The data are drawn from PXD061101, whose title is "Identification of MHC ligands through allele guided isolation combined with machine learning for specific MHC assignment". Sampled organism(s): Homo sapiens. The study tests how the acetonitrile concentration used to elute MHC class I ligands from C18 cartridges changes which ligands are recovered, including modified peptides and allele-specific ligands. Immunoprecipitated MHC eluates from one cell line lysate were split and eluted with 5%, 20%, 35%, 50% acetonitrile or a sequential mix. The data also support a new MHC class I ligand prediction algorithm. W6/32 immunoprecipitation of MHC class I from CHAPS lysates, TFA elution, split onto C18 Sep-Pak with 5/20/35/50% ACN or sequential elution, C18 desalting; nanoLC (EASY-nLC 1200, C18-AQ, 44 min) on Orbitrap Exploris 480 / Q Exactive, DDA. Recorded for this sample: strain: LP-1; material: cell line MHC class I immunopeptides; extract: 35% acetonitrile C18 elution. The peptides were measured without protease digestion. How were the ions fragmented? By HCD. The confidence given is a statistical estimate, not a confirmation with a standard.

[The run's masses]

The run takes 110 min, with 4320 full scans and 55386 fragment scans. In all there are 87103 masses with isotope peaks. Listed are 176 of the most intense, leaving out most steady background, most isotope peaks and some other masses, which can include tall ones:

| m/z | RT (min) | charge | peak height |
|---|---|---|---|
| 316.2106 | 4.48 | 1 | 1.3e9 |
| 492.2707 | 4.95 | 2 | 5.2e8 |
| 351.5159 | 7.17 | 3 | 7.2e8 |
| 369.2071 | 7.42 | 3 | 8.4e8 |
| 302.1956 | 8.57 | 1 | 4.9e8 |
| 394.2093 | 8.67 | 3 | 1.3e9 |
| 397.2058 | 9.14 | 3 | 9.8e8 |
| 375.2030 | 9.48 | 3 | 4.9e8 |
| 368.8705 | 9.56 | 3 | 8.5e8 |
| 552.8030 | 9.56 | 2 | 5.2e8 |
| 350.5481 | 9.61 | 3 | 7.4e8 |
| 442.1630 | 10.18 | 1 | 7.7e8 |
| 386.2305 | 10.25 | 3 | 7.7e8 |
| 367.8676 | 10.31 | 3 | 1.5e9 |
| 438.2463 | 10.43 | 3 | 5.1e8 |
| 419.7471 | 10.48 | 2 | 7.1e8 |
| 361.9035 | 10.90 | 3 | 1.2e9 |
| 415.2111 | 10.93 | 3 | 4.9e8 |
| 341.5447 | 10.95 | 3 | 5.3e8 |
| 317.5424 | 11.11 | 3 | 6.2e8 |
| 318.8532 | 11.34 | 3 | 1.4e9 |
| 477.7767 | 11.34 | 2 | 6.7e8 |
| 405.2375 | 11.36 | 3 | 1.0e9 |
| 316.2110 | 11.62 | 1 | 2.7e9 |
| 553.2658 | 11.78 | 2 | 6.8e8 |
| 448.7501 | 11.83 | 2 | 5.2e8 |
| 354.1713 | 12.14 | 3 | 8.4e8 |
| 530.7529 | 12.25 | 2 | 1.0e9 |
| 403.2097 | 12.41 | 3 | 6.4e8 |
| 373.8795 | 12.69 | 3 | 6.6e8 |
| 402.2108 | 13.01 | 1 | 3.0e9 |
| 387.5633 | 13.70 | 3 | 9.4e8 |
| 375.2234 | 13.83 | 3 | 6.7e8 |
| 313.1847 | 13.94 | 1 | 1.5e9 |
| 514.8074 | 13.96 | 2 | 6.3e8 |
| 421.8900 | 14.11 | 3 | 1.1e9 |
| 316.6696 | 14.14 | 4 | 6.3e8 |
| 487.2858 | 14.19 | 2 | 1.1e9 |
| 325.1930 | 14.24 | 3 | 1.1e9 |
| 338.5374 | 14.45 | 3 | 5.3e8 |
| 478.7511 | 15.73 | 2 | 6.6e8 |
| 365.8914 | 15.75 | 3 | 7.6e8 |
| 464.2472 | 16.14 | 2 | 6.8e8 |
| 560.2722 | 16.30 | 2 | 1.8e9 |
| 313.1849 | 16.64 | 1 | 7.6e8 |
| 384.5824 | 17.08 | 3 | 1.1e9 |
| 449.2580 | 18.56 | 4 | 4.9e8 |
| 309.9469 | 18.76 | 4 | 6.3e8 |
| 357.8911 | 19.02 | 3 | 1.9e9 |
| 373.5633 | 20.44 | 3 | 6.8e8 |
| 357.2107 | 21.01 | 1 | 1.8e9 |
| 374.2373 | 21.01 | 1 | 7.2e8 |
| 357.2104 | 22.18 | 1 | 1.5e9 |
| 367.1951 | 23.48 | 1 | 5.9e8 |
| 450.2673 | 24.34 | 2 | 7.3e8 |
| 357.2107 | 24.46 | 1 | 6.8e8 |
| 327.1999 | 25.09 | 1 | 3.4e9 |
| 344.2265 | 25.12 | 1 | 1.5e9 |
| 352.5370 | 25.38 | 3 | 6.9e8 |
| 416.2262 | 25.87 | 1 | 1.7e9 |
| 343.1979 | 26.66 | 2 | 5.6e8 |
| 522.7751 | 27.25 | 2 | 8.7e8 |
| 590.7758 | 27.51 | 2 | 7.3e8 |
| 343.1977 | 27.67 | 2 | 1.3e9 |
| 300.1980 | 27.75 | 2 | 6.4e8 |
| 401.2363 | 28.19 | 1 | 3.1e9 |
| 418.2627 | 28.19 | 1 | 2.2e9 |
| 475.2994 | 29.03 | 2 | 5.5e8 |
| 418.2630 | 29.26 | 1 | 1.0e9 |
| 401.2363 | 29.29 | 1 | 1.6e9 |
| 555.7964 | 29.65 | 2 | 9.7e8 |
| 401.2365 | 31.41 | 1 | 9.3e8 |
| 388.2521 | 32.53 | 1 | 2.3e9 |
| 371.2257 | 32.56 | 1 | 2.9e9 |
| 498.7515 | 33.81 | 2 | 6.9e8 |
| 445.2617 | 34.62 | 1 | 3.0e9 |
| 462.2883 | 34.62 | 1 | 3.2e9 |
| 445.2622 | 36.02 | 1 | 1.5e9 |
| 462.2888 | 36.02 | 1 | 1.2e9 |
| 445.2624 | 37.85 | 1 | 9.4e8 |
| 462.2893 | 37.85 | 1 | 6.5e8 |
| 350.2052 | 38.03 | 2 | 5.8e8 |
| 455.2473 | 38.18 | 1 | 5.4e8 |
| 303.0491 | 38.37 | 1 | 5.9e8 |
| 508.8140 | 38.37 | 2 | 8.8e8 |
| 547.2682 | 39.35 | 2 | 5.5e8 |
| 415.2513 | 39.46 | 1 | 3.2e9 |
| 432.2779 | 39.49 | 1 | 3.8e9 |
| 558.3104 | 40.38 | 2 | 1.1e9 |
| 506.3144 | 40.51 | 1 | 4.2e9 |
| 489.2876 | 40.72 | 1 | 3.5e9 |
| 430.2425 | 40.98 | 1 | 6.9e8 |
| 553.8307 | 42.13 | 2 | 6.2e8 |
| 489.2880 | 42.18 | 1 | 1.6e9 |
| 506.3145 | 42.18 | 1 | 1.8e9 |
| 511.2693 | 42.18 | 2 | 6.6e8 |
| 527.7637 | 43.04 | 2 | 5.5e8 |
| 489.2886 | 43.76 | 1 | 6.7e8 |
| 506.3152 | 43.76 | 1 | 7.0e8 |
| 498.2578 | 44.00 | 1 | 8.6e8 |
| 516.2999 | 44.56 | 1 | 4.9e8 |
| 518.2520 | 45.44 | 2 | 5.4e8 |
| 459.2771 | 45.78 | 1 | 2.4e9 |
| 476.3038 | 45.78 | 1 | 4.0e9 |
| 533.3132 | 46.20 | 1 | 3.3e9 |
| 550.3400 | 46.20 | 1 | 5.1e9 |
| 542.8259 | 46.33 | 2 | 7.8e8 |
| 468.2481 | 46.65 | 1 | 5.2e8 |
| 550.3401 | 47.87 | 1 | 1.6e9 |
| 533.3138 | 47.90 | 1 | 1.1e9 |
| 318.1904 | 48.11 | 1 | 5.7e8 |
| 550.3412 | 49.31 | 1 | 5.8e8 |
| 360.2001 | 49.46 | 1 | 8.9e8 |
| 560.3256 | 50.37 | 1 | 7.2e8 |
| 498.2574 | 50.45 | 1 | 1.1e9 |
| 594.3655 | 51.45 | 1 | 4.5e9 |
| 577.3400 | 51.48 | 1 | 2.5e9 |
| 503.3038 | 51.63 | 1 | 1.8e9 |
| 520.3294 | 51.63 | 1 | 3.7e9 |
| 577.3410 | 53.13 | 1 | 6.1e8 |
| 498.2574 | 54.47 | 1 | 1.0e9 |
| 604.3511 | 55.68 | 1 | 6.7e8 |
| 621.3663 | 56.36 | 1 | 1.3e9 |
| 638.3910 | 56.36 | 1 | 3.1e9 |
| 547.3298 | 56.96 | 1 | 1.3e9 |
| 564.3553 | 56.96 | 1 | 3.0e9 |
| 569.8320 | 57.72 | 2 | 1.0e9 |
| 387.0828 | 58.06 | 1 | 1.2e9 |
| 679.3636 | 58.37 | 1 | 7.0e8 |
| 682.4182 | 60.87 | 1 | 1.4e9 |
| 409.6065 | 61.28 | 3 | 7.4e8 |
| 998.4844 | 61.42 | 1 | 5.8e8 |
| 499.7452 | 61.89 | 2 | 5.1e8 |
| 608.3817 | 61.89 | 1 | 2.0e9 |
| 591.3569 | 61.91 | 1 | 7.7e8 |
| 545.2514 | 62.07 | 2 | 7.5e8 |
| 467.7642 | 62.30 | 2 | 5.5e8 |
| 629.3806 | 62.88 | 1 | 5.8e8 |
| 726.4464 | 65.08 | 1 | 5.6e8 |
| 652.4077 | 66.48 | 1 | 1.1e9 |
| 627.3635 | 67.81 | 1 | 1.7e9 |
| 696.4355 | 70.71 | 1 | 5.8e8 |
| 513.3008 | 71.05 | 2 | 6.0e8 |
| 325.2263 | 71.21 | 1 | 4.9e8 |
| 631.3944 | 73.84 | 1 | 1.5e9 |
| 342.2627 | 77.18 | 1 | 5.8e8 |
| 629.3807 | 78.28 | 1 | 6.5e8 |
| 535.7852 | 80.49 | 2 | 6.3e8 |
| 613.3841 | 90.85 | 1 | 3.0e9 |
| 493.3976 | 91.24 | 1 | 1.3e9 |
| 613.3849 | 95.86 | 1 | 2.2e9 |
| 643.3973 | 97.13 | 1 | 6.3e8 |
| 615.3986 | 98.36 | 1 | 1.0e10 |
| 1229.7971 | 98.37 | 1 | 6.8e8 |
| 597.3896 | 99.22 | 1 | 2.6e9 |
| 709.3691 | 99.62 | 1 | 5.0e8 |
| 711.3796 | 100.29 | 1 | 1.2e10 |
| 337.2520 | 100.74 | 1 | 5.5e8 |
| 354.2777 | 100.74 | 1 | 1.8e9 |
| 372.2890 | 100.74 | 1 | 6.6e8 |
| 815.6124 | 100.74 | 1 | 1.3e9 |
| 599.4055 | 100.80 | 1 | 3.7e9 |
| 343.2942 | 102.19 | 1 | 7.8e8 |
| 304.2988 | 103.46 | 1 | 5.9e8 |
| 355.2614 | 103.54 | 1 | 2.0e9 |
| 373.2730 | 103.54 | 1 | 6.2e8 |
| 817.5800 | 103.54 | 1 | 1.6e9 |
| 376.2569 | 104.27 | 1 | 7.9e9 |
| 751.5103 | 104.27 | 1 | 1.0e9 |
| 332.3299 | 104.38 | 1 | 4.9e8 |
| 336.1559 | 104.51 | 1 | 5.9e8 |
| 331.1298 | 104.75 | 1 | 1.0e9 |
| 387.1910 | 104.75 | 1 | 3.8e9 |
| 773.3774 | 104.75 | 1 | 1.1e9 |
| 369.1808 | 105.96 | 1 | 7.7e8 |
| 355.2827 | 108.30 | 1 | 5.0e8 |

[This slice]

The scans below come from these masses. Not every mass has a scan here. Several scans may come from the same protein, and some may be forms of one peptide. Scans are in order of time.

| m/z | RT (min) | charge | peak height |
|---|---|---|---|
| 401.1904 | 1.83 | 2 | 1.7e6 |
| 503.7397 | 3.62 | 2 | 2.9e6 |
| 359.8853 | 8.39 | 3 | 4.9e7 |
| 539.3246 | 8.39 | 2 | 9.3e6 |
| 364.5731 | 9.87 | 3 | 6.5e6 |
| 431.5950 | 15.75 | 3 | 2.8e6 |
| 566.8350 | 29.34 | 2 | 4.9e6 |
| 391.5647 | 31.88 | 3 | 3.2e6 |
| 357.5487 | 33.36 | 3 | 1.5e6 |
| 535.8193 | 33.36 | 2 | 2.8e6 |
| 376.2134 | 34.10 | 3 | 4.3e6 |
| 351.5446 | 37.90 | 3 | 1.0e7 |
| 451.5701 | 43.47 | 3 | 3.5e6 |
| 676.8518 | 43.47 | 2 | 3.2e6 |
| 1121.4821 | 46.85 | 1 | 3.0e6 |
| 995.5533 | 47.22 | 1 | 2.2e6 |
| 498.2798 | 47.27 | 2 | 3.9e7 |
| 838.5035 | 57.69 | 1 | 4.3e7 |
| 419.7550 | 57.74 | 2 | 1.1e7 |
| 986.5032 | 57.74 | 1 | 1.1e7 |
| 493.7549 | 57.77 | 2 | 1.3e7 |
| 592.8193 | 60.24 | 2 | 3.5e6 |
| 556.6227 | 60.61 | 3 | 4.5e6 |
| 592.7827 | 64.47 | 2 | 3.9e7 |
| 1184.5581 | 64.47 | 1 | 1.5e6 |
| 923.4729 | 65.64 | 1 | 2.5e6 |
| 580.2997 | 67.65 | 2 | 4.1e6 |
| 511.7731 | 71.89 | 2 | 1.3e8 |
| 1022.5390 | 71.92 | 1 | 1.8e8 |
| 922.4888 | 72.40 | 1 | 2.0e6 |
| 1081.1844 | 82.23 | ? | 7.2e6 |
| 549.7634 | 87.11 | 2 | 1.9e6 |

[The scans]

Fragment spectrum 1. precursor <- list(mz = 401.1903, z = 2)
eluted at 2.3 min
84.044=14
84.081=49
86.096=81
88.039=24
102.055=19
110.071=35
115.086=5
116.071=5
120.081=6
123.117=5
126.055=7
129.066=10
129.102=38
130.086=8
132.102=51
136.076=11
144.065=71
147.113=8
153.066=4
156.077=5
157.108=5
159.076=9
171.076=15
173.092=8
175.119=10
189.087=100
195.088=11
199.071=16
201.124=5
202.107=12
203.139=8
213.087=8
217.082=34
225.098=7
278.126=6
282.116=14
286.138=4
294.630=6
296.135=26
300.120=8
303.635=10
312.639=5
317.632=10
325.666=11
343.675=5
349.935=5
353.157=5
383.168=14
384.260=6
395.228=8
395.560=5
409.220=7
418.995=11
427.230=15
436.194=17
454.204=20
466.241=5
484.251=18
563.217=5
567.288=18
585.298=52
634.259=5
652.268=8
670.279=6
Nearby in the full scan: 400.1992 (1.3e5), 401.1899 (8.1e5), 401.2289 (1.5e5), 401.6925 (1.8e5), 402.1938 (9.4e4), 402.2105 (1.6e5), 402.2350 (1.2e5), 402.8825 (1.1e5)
Fragment ions: y1 +L = 132.102, y2 +A = 203.139, y4 +HS = 427.230, y5 +G = 484.251, y6 +T = 585.298, y7^2 +T = 343.675, b2 +DT = 217.082, b7 = 670.279, y4-H2O = 409.220, y5-H2O = 466.241, y6-H2O = 567.288, b2-H2O = 199.071, b7-H2O = 652.268, a1 = 88.039, a2 = 189.087, int TG = 159.076, int GH = 195.088, int HS = 225.098, int TGH-H2O = 278.126, int TGH = 296.135, int GHSA = 353.157, int TGHS = 383.168, immonium L/I = 86.096, immonium H = 110.071
Best candidate: DTTGHSAL, 0.85 / SETQHSL, 0.10
More than one sequence is compatible with the scan.

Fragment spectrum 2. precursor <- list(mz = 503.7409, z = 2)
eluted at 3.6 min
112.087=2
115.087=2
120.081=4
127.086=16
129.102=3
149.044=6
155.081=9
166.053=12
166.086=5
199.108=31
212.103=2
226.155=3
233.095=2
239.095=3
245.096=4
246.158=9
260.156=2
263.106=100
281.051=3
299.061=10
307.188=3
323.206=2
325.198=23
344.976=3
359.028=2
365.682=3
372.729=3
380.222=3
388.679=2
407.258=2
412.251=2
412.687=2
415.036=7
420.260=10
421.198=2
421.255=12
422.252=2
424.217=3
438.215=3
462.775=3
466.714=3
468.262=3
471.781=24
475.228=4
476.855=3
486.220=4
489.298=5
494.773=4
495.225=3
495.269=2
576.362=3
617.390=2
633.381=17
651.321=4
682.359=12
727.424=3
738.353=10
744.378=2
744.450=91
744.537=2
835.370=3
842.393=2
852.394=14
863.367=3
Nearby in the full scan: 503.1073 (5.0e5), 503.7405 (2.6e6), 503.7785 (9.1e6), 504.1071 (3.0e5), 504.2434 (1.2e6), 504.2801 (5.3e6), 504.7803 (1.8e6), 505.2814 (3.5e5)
Fragment ions: y1 +F = 166.086, y5 = 651.321, y6 +S = 738.353, y7 +N = 852.394, y8^2 +P = 475.228, b2 +GP = 155.081, b8^2 = 421.198, y7-NH3 = 835.370, y8-NH3^2 = 466.714, b8-NH3^2 = 412.687, a2 = 127.086, precursor-NH3^2 = 495.225, immonium R-NH3 = 112.087, immonium F = 120.081
Best candidate: GPNSNRSQF, 0.90

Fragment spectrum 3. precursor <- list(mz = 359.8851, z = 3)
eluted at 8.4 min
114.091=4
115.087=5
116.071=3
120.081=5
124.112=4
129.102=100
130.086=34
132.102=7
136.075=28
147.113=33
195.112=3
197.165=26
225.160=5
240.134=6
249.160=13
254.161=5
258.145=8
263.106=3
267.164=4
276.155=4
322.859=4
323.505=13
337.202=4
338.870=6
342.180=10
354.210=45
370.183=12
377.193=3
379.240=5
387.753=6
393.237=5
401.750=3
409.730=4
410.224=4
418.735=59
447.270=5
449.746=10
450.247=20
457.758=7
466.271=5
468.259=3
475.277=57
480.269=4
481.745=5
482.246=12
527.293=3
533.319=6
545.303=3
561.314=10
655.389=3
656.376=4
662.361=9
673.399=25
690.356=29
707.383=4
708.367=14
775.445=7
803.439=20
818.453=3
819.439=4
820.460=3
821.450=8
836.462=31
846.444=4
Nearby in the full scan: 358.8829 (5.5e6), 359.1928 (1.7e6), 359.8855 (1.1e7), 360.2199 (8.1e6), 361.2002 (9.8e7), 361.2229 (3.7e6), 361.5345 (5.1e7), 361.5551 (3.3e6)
Fragment ions: y1 +K = 147.113, y2 +E = 276.155, y6 = 673.399, y6^2 = 337.202, y7 +Y = 836.462, y7^2 = 418.735, y8^2 +I = 475.277, b7^2 = 401.750, b8^2 +E = 466.271, y1-H2O = 129.102, y1-NH3 = 130.086, y2-H2O = 258.145, y6-H2O = 655.389, y6-NH3 = 656.376, y7-H2O = 818.453, y7-NH3 = 819.439, y7-H2O^2 = 409.730, y7-NH3^2 = 410.224, b2-NH3 = 225.160, b7-NH3^2 = 393.237, b8-NH3^2 = 457.758, precursor-NH3^3 = 354.210, int YGR = 377.193, immonium Y = 136.075
Best candidate: KIYGRALEK, 0.99

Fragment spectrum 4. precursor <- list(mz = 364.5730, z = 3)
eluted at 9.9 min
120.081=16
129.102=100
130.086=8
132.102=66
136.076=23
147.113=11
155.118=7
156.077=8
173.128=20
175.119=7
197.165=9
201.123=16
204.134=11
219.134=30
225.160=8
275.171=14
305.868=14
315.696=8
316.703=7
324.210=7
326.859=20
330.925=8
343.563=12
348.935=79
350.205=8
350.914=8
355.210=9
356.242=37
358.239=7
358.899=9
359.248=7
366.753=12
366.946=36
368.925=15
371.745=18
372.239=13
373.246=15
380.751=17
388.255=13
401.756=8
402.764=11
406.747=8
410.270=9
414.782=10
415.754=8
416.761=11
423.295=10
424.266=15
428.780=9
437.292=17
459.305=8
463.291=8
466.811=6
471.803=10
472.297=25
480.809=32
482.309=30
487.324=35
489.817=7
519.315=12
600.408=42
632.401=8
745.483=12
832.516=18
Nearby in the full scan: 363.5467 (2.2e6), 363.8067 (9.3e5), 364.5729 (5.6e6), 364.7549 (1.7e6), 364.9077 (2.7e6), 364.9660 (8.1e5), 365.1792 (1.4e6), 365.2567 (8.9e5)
Fragment ions: y1 +I = 132.102, y2 +S = 219.134, y8^2 = 482.309, b4 = 519.315, b5^2 +K = 324.210, b6^2 +I = 380.751, b7^2 +I = 437.292, b8^2 +S = 480.809, y2-H2O = 201.123, b5-NH3^2 = 315.696, b6-H2O^2 = 371.745, b6-NH3^2 = 372.239, b7-NH3^2 = 428.780, b8-H2O^2 = 471.803, b8-NH3^2 = 472.297, precursor-NH3^3 = 358.899, int PRHKI = 632.401, int PRHKII = 745.483
Best candidate: KPRHKIISI, 0.99

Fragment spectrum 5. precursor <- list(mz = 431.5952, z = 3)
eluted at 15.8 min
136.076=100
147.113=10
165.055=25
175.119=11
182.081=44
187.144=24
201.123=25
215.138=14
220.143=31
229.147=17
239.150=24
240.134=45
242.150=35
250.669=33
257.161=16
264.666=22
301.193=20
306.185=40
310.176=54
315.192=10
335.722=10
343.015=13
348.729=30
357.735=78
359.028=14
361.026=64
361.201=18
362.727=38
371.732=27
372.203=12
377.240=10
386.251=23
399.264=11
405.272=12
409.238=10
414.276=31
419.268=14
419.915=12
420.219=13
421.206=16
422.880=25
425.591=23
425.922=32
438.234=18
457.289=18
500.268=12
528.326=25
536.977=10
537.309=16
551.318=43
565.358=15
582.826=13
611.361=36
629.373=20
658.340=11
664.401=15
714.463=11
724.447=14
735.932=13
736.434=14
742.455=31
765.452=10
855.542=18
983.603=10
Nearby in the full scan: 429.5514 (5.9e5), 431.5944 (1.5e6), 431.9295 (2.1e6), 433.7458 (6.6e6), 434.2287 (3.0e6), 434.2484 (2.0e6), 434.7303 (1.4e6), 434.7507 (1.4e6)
Fragment ions: y1 +Y = 182.081, y2 +K = 310.176, y3 +Q = 438.234, y4 +I = 551.318, y5 +I = 664.401, y6 +T = 765.452, b3 +RTK = 386.251, b4 +A = 457.289, b4^2 = 229.147, b5 +A = 528.326, b5^2 = 264.666, b6 +T = 629.373, b6^2 = 315.192, b7 +I = 742.455, b7^2 = 371.732, b8 +I = 855.542, b9 +Q = 983.603, y3-NH3 = 421.206, b4-H2O^2 = 220.143, b6-H2O = 611.361, b6-H2O^2 = 306.185, b7-H2O = 724.447, b7-H2O^2 = 362.727, b8-H2O^2 = 419.268, a7 = 714.463, precursor-H2O^3 = 425.591, precursor-NH3^3 = 425.922, int TI-CO = 187.144, int TI = 215.138, int IQ = 242.150, int QK = 257.161, immonium Y = 136.076
Best candidate: RTKAATIIQKY, 0.99

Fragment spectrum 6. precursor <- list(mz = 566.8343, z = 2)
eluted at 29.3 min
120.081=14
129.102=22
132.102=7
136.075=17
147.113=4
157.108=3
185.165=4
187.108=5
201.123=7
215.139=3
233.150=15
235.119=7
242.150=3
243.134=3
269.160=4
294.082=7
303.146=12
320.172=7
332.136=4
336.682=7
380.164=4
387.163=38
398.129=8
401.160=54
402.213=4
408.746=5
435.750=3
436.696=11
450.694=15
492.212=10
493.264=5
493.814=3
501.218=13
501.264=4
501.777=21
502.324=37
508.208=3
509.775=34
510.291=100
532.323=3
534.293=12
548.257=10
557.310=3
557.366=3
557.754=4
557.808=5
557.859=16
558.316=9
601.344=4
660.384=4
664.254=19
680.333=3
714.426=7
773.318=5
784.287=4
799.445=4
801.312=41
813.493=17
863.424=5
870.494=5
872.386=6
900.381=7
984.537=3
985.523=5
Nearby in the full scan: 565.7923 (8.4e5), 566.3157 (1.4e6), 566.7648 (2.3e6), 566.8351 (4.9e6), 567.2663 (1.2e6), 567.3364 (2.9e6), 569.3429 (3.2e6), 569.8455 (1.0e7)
Fragment ions: y1 +L = 132.102, y5 = 601.344, y6 +L = 714.426, y7 +V = 813.493, b2 +YR = 320.172, b4 +VL = 532.323, b5 +Q = 660.384, b6^2 +R = 408.746, b2-NH3 = 303.146, b3-NH3 = 402.213, b7-NH3 = 870.494, b7-NH3^2 = 435.750, b8-NH3 = 984.537, precursor-NH3^2 = 558.316, immonium Y = 136.075
Best candidate: YRVLQRANL, 0.99

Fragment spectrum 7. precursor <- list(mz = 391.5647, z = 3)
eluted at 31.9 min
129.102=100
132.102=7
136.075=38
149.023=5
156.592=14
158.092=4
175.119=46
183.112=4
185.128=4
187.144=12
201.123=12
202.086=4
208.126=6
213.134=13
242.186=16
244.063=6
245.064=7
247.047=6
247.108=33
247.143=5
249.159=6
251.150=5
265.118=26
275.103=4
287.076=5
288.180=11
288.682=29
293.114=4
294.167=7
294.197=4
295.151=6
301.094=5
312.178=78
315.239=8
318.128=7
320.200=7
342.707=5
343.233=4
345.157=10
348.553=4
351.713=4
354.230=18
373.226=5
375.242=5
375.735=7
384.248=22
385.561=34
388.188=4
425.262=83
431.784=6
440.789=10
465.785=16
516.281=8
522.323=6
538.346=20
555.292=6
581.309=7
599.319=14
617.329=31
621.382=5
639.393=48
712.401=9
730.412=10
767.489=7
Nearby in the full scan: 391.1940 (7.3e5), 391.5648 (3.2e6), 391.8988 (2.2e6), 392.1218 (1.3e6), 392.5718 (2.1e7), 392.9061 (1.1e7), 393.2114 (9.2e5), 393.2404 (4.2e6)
Fragment ions: y1 +R = 175.119, y2 +H = 312.178, y2^2 = 156.592, y3 +L = 425.262, y3^2 = 213.134, y4 +I = 538.346, y5 +T = 639.393, y5^2 = 320.200, y6 +K = 767.489, y6^2 = 384.248, y7^2 +L = 440.789, y7^3 = 294.197, y8^2 +Y = 522.323, b2 +EY = 293.114, y1-NH3 = 158.092, y2-H2O = 294.167, y2-NH3 = 295.151, y5-H2O = 621.382, y6-H2O^2 = 375.242, y6-NH3^2 = 375.735, y7-H2O^2 = 431.784, b2-H2O = 275.103, b3-H2O = 388.188, b4-H2O = 516.281, b5-H2O = 617.329, b6-H2O = 730.412, a2 = 265.118, precursor-H2O^3 = 385.561, int LK = 242.186, int LH = 251.150, int LKT = 343.233, immonium Y = 136.075
Best candidate: EYLKTILHR, 0.99

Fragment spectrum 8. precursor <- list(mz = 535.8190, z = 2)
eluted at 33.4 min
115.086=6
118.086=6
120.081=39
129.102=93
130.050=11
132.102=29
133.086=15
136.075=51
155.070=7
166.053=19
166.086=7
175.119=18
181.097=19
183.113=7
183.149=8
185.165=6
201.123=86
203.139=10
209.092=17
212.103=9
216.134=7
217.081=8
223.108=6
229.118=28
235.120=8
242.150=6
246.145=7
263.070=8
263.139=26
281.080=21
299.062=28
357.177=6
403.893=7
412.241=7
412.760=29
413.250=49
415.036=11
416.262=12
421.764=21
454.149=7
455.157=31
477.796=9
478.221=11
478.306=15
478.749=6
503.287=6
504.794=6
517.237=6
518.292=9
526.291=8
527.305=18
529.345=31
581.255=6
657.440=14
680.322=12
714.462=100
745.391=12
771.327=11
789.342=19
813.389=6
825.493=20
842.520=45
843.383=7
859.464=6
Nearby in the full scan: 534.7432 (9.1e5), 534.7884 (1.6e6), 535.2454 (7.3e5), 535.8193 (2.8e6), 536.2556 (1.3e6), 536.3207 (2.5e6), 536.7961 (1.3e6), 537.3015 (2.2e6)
Fragment ions: y1 +R = 175.119, y3 +QL = 416.262, y4 +L = 529.345, y5 +K = 657.440, y6 +G = 714.462, y7 +Q = 842.520, y7^2 = 421.764, y8^2 +L = 478.306, b2 +DL = 229.118, b3 +Q = 357.177, y7-NH3 = 825.493, y7-NH3^2 = 413.250, b5-NH3^2 = 263.139, a2 = 201.123, precursor-NH3^2 = 527.305, int LQ = 242.150
Best candidate: DLQGKLQLR, 0.99

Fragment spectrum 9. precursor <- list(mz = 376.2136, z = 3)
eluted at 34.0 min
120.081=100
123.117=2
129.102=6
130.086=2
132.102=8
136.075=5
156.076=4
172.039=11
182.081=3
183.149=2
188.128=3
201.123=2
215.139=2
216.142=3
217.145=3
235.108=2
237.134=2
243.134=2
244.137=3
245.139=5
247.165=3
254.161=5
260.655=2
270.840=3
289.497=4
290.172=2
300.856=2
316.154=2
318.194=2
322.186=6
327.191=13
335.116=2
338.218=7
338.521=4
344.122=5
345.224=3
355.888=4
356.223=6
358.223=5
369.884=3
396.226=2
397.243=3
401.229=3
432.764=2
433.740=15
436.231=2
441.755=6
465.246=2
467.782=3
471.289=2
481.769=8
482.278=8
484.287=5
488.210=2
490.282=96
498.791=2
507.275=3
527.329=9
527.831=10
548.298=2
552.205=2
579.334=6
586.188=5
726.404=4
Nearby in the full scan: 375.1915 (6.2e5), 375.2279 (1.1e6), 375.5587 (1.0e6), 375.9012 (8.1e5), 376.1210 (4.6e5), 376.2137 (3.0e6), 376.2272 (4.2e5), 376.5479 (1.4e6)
Fragment ions: y1 +L = 132.102, y3 +RG = 345.224, y4 +H = 482.278, y5 +P = 579.334, y5^2 = 290.172, y6 +F = 726.404, y7^2 +R = 441.755, y8^2 +P = 490.282, y8^3 = 327.191, b3 +FPR = 401.229, b4 +F = 548.298, y8-NH3^2 = 481.769, int PR = 254.161, immonium F = 120.081
Best candidate: FPRFPHRGL, 0.99

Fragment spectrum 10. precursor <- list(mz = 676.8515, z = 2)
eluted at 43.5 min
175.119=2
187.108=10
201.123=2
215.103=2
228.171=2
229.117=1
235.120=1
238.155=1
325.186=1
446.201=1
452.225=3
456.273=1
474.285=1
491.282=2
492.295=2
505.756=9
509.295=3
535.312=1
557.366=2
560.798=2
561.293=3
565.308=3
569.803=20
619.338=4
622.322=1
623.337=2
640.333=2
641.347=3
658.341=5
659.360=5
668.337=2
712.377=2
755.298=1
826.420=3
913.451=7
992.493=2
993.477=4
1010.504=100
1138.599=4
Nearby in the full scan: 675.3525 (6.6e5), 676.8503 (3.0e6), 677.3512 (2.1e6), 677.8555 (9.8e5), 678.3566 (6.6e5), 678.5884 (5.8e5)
Fragment ions: y1 +R = 175.119, y3 +YN = 452.225, y4 +L = 565.308, y5 +F = 712.377, y6 +N = 826.420, y7 +S = 913.451, y8 +P = 1010.504, y8^2 = 505.756, y9 +K = 1138.599, y9^2 = 569.803, y10^2 +V = 619.338, b2 +DV = 215.103, y8-H2O = 992.493, y8-NH3 = 993.477, y9-H2O^2 = 560.798, y9-NH3^2 = 561.293, b3-H2O = 325.186, a2 = 187.108, precursor-NH3^2 = 668.337, int VK = 228.171, int PSNF = 446.201
Best candidate: DVKPSNFLYNR, 0.99

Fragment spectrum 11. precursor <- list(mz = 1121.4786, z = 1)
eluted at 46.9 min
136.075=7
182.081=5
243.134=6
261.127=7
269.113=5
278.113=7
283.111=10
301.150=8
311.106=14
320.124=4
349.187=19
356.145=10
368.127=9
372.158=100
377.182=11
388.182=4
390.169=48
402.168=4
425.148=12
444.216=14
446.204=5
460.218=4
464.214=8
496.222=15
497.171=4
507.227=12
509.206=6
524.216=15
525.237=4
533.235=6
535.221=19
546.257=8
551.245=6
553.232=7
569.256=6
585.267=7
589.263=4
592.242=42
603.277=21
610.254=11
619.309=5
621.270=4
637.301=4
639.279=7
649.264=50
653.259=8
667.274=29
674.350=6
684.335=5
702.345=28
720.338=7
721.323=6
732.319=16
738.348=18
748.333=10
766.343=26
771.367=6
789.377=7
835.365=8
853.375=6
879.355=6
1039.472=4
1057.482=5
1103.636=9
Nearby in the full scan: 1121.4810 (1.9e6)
Fragment ions: y1 +Y = 182.081, y2 +S = 269.113, y3 +S = 356.145, y6 +GGV = 569.256, y7 +Y = 732.319, y8 +M[Oxidation] = 879.355, b2 +EL = 243.134, b3 +M[Oxidation] = 390.169, b4 +Y = 553.232, b5 +G = 610.254, b6 +G = 667.274, b7 +V = 766.343, b8 +S = 853.375, y6-H2O = 551.245, b5-CH4SO = 546.257, b5-H2O = 592.242, b6-CH4SO = 603.277, b6-H2O = 649.264, b7-CH4SO = 702.345, b7-H2O = 748.333, b8-CH4SO = 789.377, b8-H2O = 835.365, a4 = 525.237, a6 = 639.279, a7 = 738.348, precursor-CH4SO = 1057.482, int YGG = 278.113, int GGVS = 301.150, int M[Oxidation]YG = 368.127, int YGGV = 377.182, int M[Oxidation]YGG = 425.148, immonium Y = 136.075
Best candidate: ELM[Oxidation]YGGVSSY, 0.99

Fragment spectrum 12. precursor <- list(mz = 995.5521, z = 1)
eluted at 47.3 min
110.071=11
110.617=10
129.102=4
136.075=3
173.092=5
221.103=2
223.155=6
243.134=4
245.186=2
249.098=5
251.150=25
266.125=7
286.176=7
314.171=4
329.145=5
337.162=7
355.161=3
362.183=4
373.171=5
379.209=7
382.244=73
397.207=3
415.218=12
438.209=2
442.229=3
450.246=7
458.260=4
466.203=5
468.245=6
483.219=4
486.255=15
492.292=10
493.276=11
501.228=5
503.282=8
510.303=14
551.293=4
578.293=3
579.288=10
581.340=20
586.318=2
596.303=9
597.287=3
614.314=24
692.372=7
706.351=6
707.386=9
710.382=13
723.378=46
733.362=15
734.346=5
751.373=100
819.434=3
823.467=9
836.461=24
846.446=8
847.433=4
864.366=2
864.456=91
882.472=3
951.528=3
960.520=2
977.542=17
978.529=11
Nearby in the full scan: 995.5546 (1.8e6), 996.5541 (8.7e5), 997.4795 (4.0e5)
Fragment ions: y2 +LL = 245.186, y3 +H = 382.244, y4 +Q = 510.303, y5 +A = 581.340, y6 +E = 710.382, y7 +I = 823.467, b2 +TA = 173.092, b3 +I = 286.176, b4 +E = 415.218, b5 +A = 486.255, b6 +Q = 614.314, b7 +H = 751.373, b8 +L = 864.456, y4-H2O = 492.292, y4-NH3 = 493.276, y6-H2O = 692.372, b4-H2O = 397.207, b5-H2O = 468.245, b6-H2O = 596.303, b6-NH3 = 597.287, b7-H2O = 733.362, b7-NH3 = 734.346, b8-H2O = 846.446, b8-NH3 = 847.433, a5 = 458.260, a6 = 586.318, a7 = 723.378, a8 = 836.461, precursor-H2O = 977.542, precursor-NH3 = 978.529, int HL-CO = 223.155, int IE = 243.134, int HL = 251.150, int QH = 266.125, int AIE = 314.171, int EAQ = 329.145, int AQH = 337.162, int QHL = 379.209, int IEAQ = 442.229, int AQHL = 450.246, int EAQH = 466.203, immonium H = 110.071
Best candidate: TAIEAQHLL, 0.99

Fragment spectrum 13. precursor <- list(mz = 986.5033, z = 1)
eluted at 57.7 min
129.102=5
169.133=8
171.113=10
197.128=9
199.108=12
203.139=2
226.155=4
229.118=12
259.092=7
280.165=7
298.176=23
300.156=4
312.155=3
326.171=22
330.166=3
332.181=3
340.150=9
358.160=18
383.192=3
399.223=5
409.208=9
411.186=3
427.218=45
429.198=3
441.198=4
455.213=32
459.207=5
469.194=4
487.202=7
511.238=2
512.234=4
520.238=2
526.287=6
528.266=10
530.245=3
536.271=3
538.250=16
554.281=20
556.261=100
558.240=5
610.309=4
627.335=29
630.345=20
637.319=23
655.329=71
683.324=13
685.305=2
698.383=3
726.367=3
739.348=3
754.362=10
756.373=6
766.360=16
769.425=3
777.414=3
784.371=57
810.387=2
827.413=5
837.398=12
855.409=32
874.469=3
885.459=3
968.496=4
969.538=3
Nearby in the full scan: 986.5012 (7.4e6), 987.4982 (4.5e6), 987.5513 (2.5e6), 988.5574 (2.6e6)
Fragment ions: y2 +AL = 203.139, y3 +E = 332.181, y8 = 885.459, b2 +TP = 199.108, b3 +V = 298.176, b4 +E = 427.218, b5 +E = 556.261, b6 +V = 655.329, b7 +E = 784.371, b8 +A = 855.409, b4-H2O = 409.208, b5-H2O = 538.250, b6-H2O = 637.319, b7-H2O = 766.360, b8-H2O = 837.398, a2 = 171.113, a4 = 399.223, a5 = 528.266, a6 = 627.335, a7 = 756.373, a8 = 827.413, precursor-H2O = 968.496, int PV-CO = 169.133, int PV = 197.128, int VE = 229.118, int EE = 259.092, int VEA = 300.156, int PVE = 326.171, int VEE-H2O = 340.150, int VEE = 358.160, int EVEA = 429.198, int PVEE = 455.213, int EEVE = 487.202, int PVEEV = 554.281, int PVEEVE = 683.324
Best candidate: TPVEEVEAL, 0.99

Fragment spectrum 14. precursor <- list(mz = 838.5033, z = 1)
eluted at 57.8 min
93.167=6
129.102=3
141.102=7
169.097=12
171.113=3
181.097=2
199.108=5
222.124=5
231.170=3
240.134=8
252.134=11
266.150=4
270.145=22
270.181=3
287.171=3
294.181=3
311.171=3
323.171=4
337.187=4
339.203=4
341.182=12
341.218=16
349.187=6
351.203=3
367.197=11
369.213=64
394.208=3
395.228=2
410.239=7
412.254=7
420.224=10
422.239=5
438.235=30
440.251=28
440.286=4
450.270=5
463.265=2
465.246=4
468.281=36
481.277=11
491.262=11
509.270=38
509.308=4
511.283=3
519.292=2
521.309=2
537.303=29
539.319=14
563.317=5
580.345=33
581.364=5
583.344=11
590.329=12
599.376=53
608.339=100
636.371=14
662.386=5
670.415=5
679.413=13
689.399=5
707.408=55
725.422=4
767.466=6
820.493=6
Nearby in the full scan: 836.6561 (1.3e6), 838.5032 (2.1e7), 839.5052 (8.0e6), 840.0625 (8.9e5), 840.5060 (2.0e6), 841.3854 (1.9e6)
Fragment ions: y2 +VL = 231.170, y6 = 599.376, y7 +A = 670.415, y8 +P = 767.466, b2 +AP = 169.097, b3 +A = 240.134, b4 +P = 337.187, b5 +T = 438.235, b6 +A = 509.270, b7 +V = 608.339, b8 +V = 707.408, y6-H2O = 581.364, b5-H2O = 420.224, b6-H2O = 491.262, b7-H2O = 590.329, b8-H2O = 689.399, a2 = 141.102, a5 = 410.239, a6 = 481.277, a7 = 580.345, a8 = 679.413, precursor-H2O = 820.493, int AV = 171.113, int PT-H2O = 181.097, int PT = 199.108, int APT-H2O = 252.134, int PAP = 266.150, int APT = 270.145, int AVV = 270.181, int APTA = 341.182, int PAPT = 367.197, int PTAV = 369.213, int PTAVV = 468.281, int PAPTAV = 537.303
Best candidate: APAPTAVVL, 0.98

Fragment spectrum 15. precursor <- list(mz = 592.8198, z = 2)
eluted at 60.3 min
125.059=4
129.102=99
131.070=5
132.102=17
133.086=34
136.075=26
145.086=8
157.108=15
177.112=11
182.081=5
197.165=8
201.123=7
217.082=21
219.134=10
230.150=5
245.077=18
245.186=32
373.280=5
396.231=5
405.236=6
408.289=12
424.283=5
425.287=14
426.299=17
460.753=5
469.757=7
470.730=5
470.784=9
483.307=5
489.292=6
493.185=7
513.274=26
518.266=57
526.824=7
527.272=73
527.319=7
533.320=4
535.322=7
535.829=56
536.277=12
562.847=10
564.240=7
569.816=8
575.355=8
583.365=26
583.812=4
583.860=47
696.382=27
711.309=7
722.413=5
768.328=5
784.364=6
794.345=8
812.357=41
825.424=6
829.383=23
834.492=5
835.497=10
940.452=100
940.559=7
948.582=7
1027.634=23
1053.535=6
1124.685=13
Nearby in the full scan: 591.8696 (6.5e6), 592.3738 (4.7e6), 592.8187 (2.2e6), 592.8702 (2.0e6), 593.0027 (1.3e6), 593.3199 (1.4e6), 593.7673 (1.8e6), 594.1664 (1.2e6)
Fragment ions: y1 +L = 132.102, y2 +L = 245.186, y3 +K = 373.280, y7 = 940.559, y7^2 = 470.784, b2 +DE = 245.077, b4 +YR = 564.240, b5 +F = 711.309, b6 +T = 812.357, b7 +K = 940.452, b7^2 = 470.730, b8 +L = 1053.535, b8^2 = 527.272, b6-H2O = 794.345, b8-H2O^2 = 518.266, a2 = 217.082, a6 = 784.364, precursor-H2O^2 = 583.812, int TK = 230.150, int RFTK = 533.320, immonium Y = 136.075
Best candidate: DEYRFTKLL, 0.99

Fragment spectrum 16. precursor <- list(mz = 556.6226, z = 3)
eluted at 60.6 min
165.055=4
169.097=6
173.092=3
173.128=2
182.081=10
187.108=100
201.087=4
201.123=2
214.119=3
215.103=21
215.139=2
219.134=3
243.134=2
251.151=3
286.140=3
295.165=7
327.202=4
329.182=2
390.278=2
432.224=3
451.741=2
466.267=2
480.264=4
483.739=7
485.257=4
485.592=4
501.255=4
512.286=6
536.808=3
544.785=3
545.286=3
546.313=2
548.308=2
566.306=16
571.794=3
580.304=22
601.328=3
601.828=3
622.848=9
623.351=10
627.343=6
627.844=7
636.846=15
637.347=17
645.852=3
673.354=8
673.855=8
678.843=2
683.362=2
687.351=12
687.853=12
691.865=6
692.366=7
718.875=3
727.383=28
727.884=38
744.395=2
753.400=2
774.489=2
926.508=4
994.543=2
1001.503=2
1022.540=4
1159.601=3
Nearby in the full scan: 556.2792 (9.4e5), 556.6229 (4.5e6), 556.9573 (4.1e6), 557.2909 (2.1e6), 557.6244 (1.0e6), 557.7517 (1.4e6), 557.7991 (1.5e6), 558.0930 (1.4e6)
Fragment ions: y1 +Y = 182.081, y2 +L = 295.165, y3 +H = 432.224, y9^2 = 627.343, y10^2 +E = 691.865, y11^2 +A = 727.383, y11^3 = 485.257, b2 +DV = 215.103, b3 +A = 286.140, b9^2 = 545.286, b11^2 +FH = 687.351, y11-NH3^2 = 718.875, b11-NH3^2 = 678.843, a2 = 187.108, int AE-CO = 173.092, int AE = 201.087, int HL = 251.151, y11^3 iso1 = 485.592, y9^2 iso1 = 627.844, b11^2 iso1 = 687.853, y10^2 iso1 = 692.366, y11^2 iso1 = 727.884
Best candidate: DVAEYKRLNFHLY, 0.99

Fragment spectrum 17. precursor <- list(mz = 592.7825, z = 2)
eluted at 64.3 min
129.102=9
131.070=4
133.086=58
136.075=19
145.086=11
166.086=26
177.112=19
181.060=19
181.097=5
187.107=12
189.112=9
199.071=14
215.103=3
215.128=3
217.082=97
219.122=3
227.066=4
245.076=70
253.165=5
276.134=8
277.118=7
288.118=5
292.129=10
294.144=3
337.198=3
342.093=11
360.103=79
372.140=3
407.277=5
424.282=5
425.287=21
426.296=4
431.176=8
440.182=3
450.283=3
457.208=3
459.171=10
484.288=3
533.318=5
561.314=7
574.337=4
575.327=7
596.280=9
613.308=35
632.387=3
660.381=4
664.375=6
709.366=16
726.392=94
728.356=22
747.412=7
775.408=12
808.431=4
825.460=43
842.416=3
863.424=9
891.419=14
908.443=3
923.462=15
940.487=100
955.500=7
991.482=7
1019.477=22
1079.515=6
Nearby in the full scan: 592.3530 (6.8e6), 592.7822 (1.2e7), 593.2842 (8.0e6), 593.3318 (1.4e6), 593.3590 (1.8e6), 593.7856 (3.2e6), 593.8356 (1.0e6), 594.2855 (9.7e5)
Fragment ions: y1 +F = 166.086, y2 +Q = 294.144, y3 +Y = 457.208, y4 +R = 613.308, y5 +L = 726.392, y6 +V = 825.460, y7 +D = 940.487, b2 +DE = 245.076, b3 +D = 360.103, b4 +V = 459.171, b6 +LR = 728.356, b7 +Y = 891.419, b8 +Q = 1019.477, y2-H2O = 276.134, y2-NH3 = 277.118, y3-NH3 = 440.182, y4-NH3 = 596.280, y5-NH3 = 709.366, y6-NH3 = 808.431, y7-NH3 = 923.462, b2-H2O = 227.066, b3-H2O = 342.093, a2 = 217.082, a4 = 431.176, a7 = 863.424, a8 = 991.482, int DV-CO = 187.107, int DV = 215.103, int YQ = 292.129, int DVLR = 484.288, int LRYQ = 561.314, immonium Y = 136.075
Best candidate: DEDVLRYQF, 0.99

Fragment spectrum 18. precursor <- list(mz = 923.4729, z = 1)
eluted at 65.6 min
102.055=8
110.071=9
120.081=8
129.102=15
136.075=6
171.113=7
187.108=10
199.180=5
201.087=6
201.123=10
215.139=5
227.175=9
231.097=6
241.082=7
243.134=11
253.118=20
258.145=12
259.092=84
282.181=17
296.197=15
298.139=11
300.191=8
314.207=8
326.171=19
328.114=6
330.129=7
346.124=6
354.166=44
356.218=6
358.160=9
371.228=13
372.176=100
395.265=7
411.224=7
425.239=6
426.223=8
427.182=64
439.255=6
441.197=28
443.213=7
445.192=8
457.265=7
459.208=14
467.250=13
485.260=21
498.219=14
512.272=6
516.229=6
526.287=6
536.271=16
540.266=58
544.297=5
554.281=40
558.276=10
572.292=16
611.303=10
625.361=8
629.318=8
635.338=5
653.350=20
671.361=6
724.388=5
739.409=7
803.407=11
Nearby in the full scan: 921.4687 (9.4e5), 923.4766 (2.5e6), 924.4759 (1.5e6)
Fragment ions: y2 +AY = 253.118, b2 +EE = 259.092, b3 +I = 372.176, b4 +L = 485.260, b5 +S = 572.292, b6 +V = 671.361, b4-H2O = 467.250, b5-H2O = 554.281, b6-H2O = 653.350, b7-H2O = 724.388, a1 = 102.055, a2 = 231.097, a4 = 457.265, a5 = 544.297, int SVA = 258.145, int LSV-H2O = 282.181, int ILS-H2O = 296.197, int LSV = 300.191, int ILS = 314.207, int EIL = 356.218, int LSVA = 371.228, immonium Y = 136.075
Best candidate: EEILSVAY, 0.98

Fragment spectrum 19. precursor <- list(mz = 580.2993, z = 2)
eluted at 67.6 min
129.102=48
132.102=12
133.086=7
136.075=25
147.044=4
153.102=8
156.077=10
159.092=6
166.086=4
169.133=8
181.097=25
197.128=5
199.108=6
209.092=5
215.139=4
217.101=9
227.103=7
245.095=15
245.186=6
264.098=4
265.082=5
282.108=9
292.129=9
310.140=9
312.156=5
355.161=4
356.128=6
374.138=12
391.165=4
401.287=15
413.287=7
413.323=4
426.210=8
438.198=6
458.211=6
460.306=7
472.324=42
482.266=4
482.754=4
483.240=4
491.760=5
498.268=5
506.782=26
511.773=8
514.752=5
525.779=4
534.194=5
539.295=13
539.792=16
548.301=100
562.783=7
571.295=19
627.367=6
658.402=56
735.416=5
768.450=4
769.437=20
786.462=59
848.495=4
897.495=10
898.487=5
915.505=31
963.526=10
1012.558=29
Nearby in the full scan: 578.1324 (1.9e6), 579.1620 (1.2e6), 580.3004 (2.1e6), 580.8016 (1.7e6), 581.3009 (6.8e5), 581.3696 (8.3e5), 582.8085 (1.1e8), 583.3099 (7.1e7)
Fragment ions: y1 +L = 132.102, y2 +L = 245.186, y3 +R = 401.287, y4 +A = 472.324, y5 +W = 658.402, y6 +Q = 786.462, y7 +E = 915.505, y8 +P = 1012.558, y8^2 = 506.782, b2 +M[Oxidation]P = 245.095, b3 +E = 374.138, b7^2 = 458.211, b8^2 +L = 514.752, y6-NH3 = 769.437, y7-H2O = 897.495, y8-NH3^2 = 498.268, b2-CH4SO = 181.097, b3-CH4SO = 310.140, b3-H2O = 356.128, b4-CH4SO = 438.198, a2 = 217.101, precursor-CH4SO^2 = 548.301, precursor-H2O^2 = 571.295, int PE-CO = 199.108, int PE-H2O = 209.092, int PE = 227.103, int PEQ = 355.161, immonium W = 159.092
Best candidate: M[Oxidation]PEQWARLL, 0.99

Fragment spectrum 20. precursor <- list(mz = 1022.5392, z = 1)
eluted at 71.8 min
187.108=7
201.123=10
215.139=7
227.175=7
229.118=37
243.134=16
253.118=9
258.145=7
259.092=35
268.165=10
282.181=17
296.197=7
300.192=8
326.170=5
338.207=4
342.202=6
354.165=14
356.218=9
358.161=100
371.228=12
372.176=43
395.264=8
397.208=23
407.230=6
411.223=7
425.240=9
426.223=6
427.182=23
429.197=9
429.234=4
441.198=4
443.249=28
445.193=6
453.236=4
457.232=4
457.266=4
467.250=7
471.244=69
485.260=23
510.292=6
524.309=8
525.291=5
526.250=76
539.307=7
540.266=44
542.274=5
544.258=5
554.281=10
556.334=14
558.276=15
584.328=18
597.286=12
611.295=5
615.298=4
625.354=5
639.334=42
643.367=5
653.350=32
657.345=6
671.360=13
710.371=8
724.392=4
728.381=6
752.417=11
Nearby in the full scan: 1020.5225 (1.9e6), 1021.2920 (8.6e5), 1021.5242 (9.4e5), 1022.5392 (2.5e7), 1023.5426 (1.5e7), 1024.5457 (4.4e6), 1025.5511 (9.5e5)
Relative to scan 18, the neutral mass is about 99.07 Da heavier. The peaks in common include that scan's y2. Shifted by that mass: that scan's b2 to 358.161 (b3 here), b3 to 471.244 (b4 here), b4 to 584.328 (b5 here), b5 to 671.360 (b6 here).
Fragment ions: y2 +AY = 253.118, b2 +VE = 229.118, b3 +E = 358.161, b4 +I = 471.244, b5 +L = 584.328, b6 +S = 671.360, b4-H2O = 453.236, b6-H2O = 653.350, b7-H2O = 752.417, a2 = 201.123, a4 = 443.249, a5 = 556.334, a6 = 643.367, int SVA = 258.145, int LSV-H2O = 282.181, int LSV = 300.192, int EIL-H2O = 338.207, int EEI-H2O = 354.165, int EIL = 356.218, int LSVA = 371.228, int EEI = 372.176, int EEIL = 485.260
Best candidate: VEEILSVAY, 0.99

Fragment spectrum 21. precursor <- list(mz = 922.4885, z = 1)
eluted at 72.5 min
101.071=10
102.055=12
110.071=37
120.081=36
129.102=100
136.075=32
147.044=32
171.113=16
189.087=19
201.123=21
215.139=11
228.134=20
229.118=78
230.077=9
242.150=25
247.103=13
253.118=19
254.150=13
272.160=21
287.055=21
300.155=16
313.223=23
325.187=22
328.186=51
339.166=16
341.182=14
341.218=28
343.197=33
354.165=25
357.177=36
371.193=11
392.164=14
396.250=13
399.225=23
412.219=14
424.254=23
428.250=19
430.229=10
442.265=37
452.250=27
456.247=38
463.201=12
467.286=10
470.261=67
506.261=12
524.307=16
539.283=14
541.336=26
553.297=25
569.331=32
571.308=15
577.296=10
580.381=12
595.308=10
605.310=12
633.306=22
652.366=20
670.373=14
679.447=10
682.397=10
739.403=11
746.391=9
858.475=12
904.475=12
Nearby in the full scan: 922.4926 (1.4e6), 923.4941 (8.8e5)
Fragment ions: y2 +SF = 253.118, y3 +T = 354.165, y6 +AGL = 595.308, b2 +VE = 229.118, b3 +V = 328.186, b4 +A = 399.225, b5 +G = 456.247, b6 +L = 569.331, b7 +T = 670.373, y5-H2O = 506.261, y6-H2O = 577.296, b7-H2O = 652.366, b8-H2O = 739.403, a2 = 201.123, a5 = 428.250, a6 = 541.336, precursor-H2O = 904.475, int VAG = 228.134, int AGL = 242.150, int GLT-H2O = 254.150, int GLT = 272.160, int EVA = 300.155, int VAGL = 341.218, int AGLT = 343.197, int EVAG = 357.177, immonium E = 102.055, immonium F = 120.081
Best candidate: VEVAGLTSF, 0.99

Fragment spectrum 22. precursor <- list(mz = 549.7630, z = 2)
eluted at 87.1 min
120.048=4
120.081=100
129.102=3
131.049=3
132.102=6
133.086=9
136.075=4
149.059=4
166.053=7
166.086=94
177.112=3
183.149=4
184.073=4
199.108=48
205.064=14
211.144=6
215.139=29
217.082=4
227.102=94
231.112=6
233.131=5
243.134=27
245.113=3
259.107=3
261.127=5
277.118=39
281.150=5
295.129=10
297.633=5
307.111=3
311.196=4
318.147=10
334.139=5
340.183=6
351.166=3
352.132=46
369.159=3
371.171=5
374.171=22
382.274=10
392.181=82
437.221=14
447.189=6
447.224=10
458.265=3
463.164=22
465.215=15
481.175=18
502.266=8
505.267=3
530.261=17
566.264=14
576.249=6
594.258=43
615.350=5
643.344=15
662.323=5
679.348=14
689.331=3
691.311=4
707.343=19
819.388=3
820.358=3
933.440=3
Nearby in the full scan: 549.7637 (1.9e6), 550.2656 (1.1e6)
Fragment ions: y1 +F = 166.086, y2 +E = 295.129, y3 +P = 392.181, y4 +I = 505.267, b2 +IE = 243.134, b4 +FG = 447.224, b5 +M[Oxidation] = 594.258, b6 +I = 707.343, b8 +PE = 933.440, y2-H2O = 277.118, y3-H2O = 374.171, y6-H2O = 691.311, b5-CH4SO = 530.261, b5-H2O = 576.249, b6-CH4SO = 643.344, b6-H2O = 689.331, a2 = 215.139, a5 = 566.264, a6 = 679.348, int IP-CO = 183.149, int PE-CO = 199.108, int GM[Oxidation] = 205.064, int IP = 211.144, int PE = 227.102, int M[Oxidation]I-CO = 233.131, int M[Oxidation]I = 261.127, int GM[Oxidation]I = 318.147, int EFG = 334.139, int FGM[Oxidation] = 352.132, int FGM[Oxidation]I = 465.215, int EFGM[Oxidation] = 481.175, immonium F = 120.081
Best candidate: IEFGM[Oxidation]IPEF, 0.99

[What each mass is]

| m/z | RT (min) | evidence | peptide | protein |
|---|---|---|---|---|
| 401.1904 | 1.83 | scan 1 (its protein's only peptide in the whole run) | DTTGHSAL | RAI14 (rests on one peptide) |
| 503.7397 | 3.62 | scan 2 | GPNSNRSQF | PPIL2 |
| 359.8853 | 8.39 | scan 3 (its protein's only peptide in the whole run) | KIYGRALEK | TIMM21 (rests on one peptide) |
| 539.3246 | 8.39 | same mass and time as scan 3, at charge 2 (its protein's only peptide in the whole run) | KIYGRALEK | TIMM21 (rests on one peptide) |
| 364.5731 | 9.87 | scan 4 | KPRHKIISI | PAK2 |
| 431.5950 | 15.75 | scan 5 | RTKAATIIQKY | MYO5A |
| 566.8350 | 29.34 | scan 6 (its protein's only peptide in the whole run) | YRVLQRANL | NAB2 (rests on one peptide) |
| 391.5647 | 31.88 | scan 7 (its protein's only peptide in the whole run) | EYLKTILHR | PPP2R5B (rests on one peptide) |
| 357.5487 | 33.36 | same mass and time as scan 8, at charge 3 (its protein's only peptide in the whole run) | DLQGKLQLR | NDUFA7 (rests on one peptide) |
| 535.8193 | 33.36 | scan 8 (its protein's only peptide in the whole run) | DLQGKLQLR | NDUFA7 (rests on one peptide) |
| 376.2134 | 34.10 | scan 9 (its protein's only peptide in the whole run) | FPRFPHRGL | HEXA (rests on one peptide) |
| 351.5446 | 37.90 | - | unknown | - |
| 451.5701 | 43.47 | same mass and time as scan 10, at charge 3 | DVKPSNFLYNR | CDC7 |
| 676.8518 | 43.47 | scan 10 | DVKPSNFLYNR | CDC7 |
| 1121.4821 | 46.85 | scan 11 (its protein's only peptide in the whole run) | ELM[Oxidation]YGGVSSY | PARD3 (rests on one peptide) |
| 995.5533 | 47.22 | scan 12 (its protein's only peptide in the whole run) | TAIEAQHLL | GYS1 (rests on one peptide) |
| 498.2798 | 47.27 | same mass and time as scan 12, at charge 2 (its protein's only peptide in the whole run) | TAIEAQHLL | GYS1 (rests on one peptide) |
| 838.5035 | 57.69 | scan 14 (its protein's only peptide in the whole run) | APAPTAVVL | POU2AF1 (rests on one peptide) |
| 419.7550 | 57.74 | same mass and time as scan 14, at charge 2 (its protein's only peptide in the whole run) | APAPTAVVL | POU2AF1 (rests on one peptide) |
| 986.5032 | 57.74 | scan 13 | TPVEEVEAL | LARP4B |
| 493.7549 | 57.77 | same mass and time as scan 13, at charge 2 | TPVEEVEAL | LARP4B |
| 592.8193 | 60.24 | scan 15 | DEYRFTKLL | CLPX |
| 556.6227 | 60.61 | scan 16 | DVAEYKRLNFHLY | BYSL |
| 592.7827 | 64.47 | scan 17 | DEDVLRYQF | PPIL2 |
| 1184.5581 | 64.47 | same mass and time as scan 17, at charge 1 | DEDVLRYQF | PPIL2 |
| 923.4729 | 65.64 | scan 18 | EEILSVAY | DDX21 |
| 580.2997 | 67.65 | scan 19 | M[Oxidation]PEQWARLL | PAK2 (or a close relative) |
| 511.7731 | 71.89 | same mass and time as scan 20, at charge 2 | VEEILSVAY | DDX21 |
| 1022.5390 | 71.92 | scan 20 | VEEILSVAY | DDX21 |
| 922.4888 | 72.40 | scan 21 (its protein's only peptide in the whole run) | VEVAGLTSF | SPAG7 (rests on one peptide) |
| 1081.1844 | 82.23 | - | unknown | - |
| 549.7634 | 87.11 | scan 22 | IEFGM[Oxidation]IPEF | CLPX |

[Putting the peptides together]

- Scans 2 and 17: 2 peptides of RING-type E3 ubiquitin-protein ligase PPIL2 (PPIL2, Q13356). These scans cover residues 267-275 and 372-380 of its 520 residues.
- Scans 4 and 19: 2 peptides of Serine/threonine-protein kinase PAK 2 (PAK2, Q13177). These scans cover residues 48-56 and 98-106 of its 524 residues. 1 of the peptides could also come from a close relative.
- Scans 15 and 22: 2 peptides of ATP-dependent clpX-like chaperone, mitochondrial (CLPX, O76031). These scans cover residues 233-241 and 488-496 of its 633 residues.
- Scans 18 and 20: 2 peptides of Nucleolar RNA helicase 2 (DDX21, Q9NR30). These scans cover residues 353-361 of its 783 residues.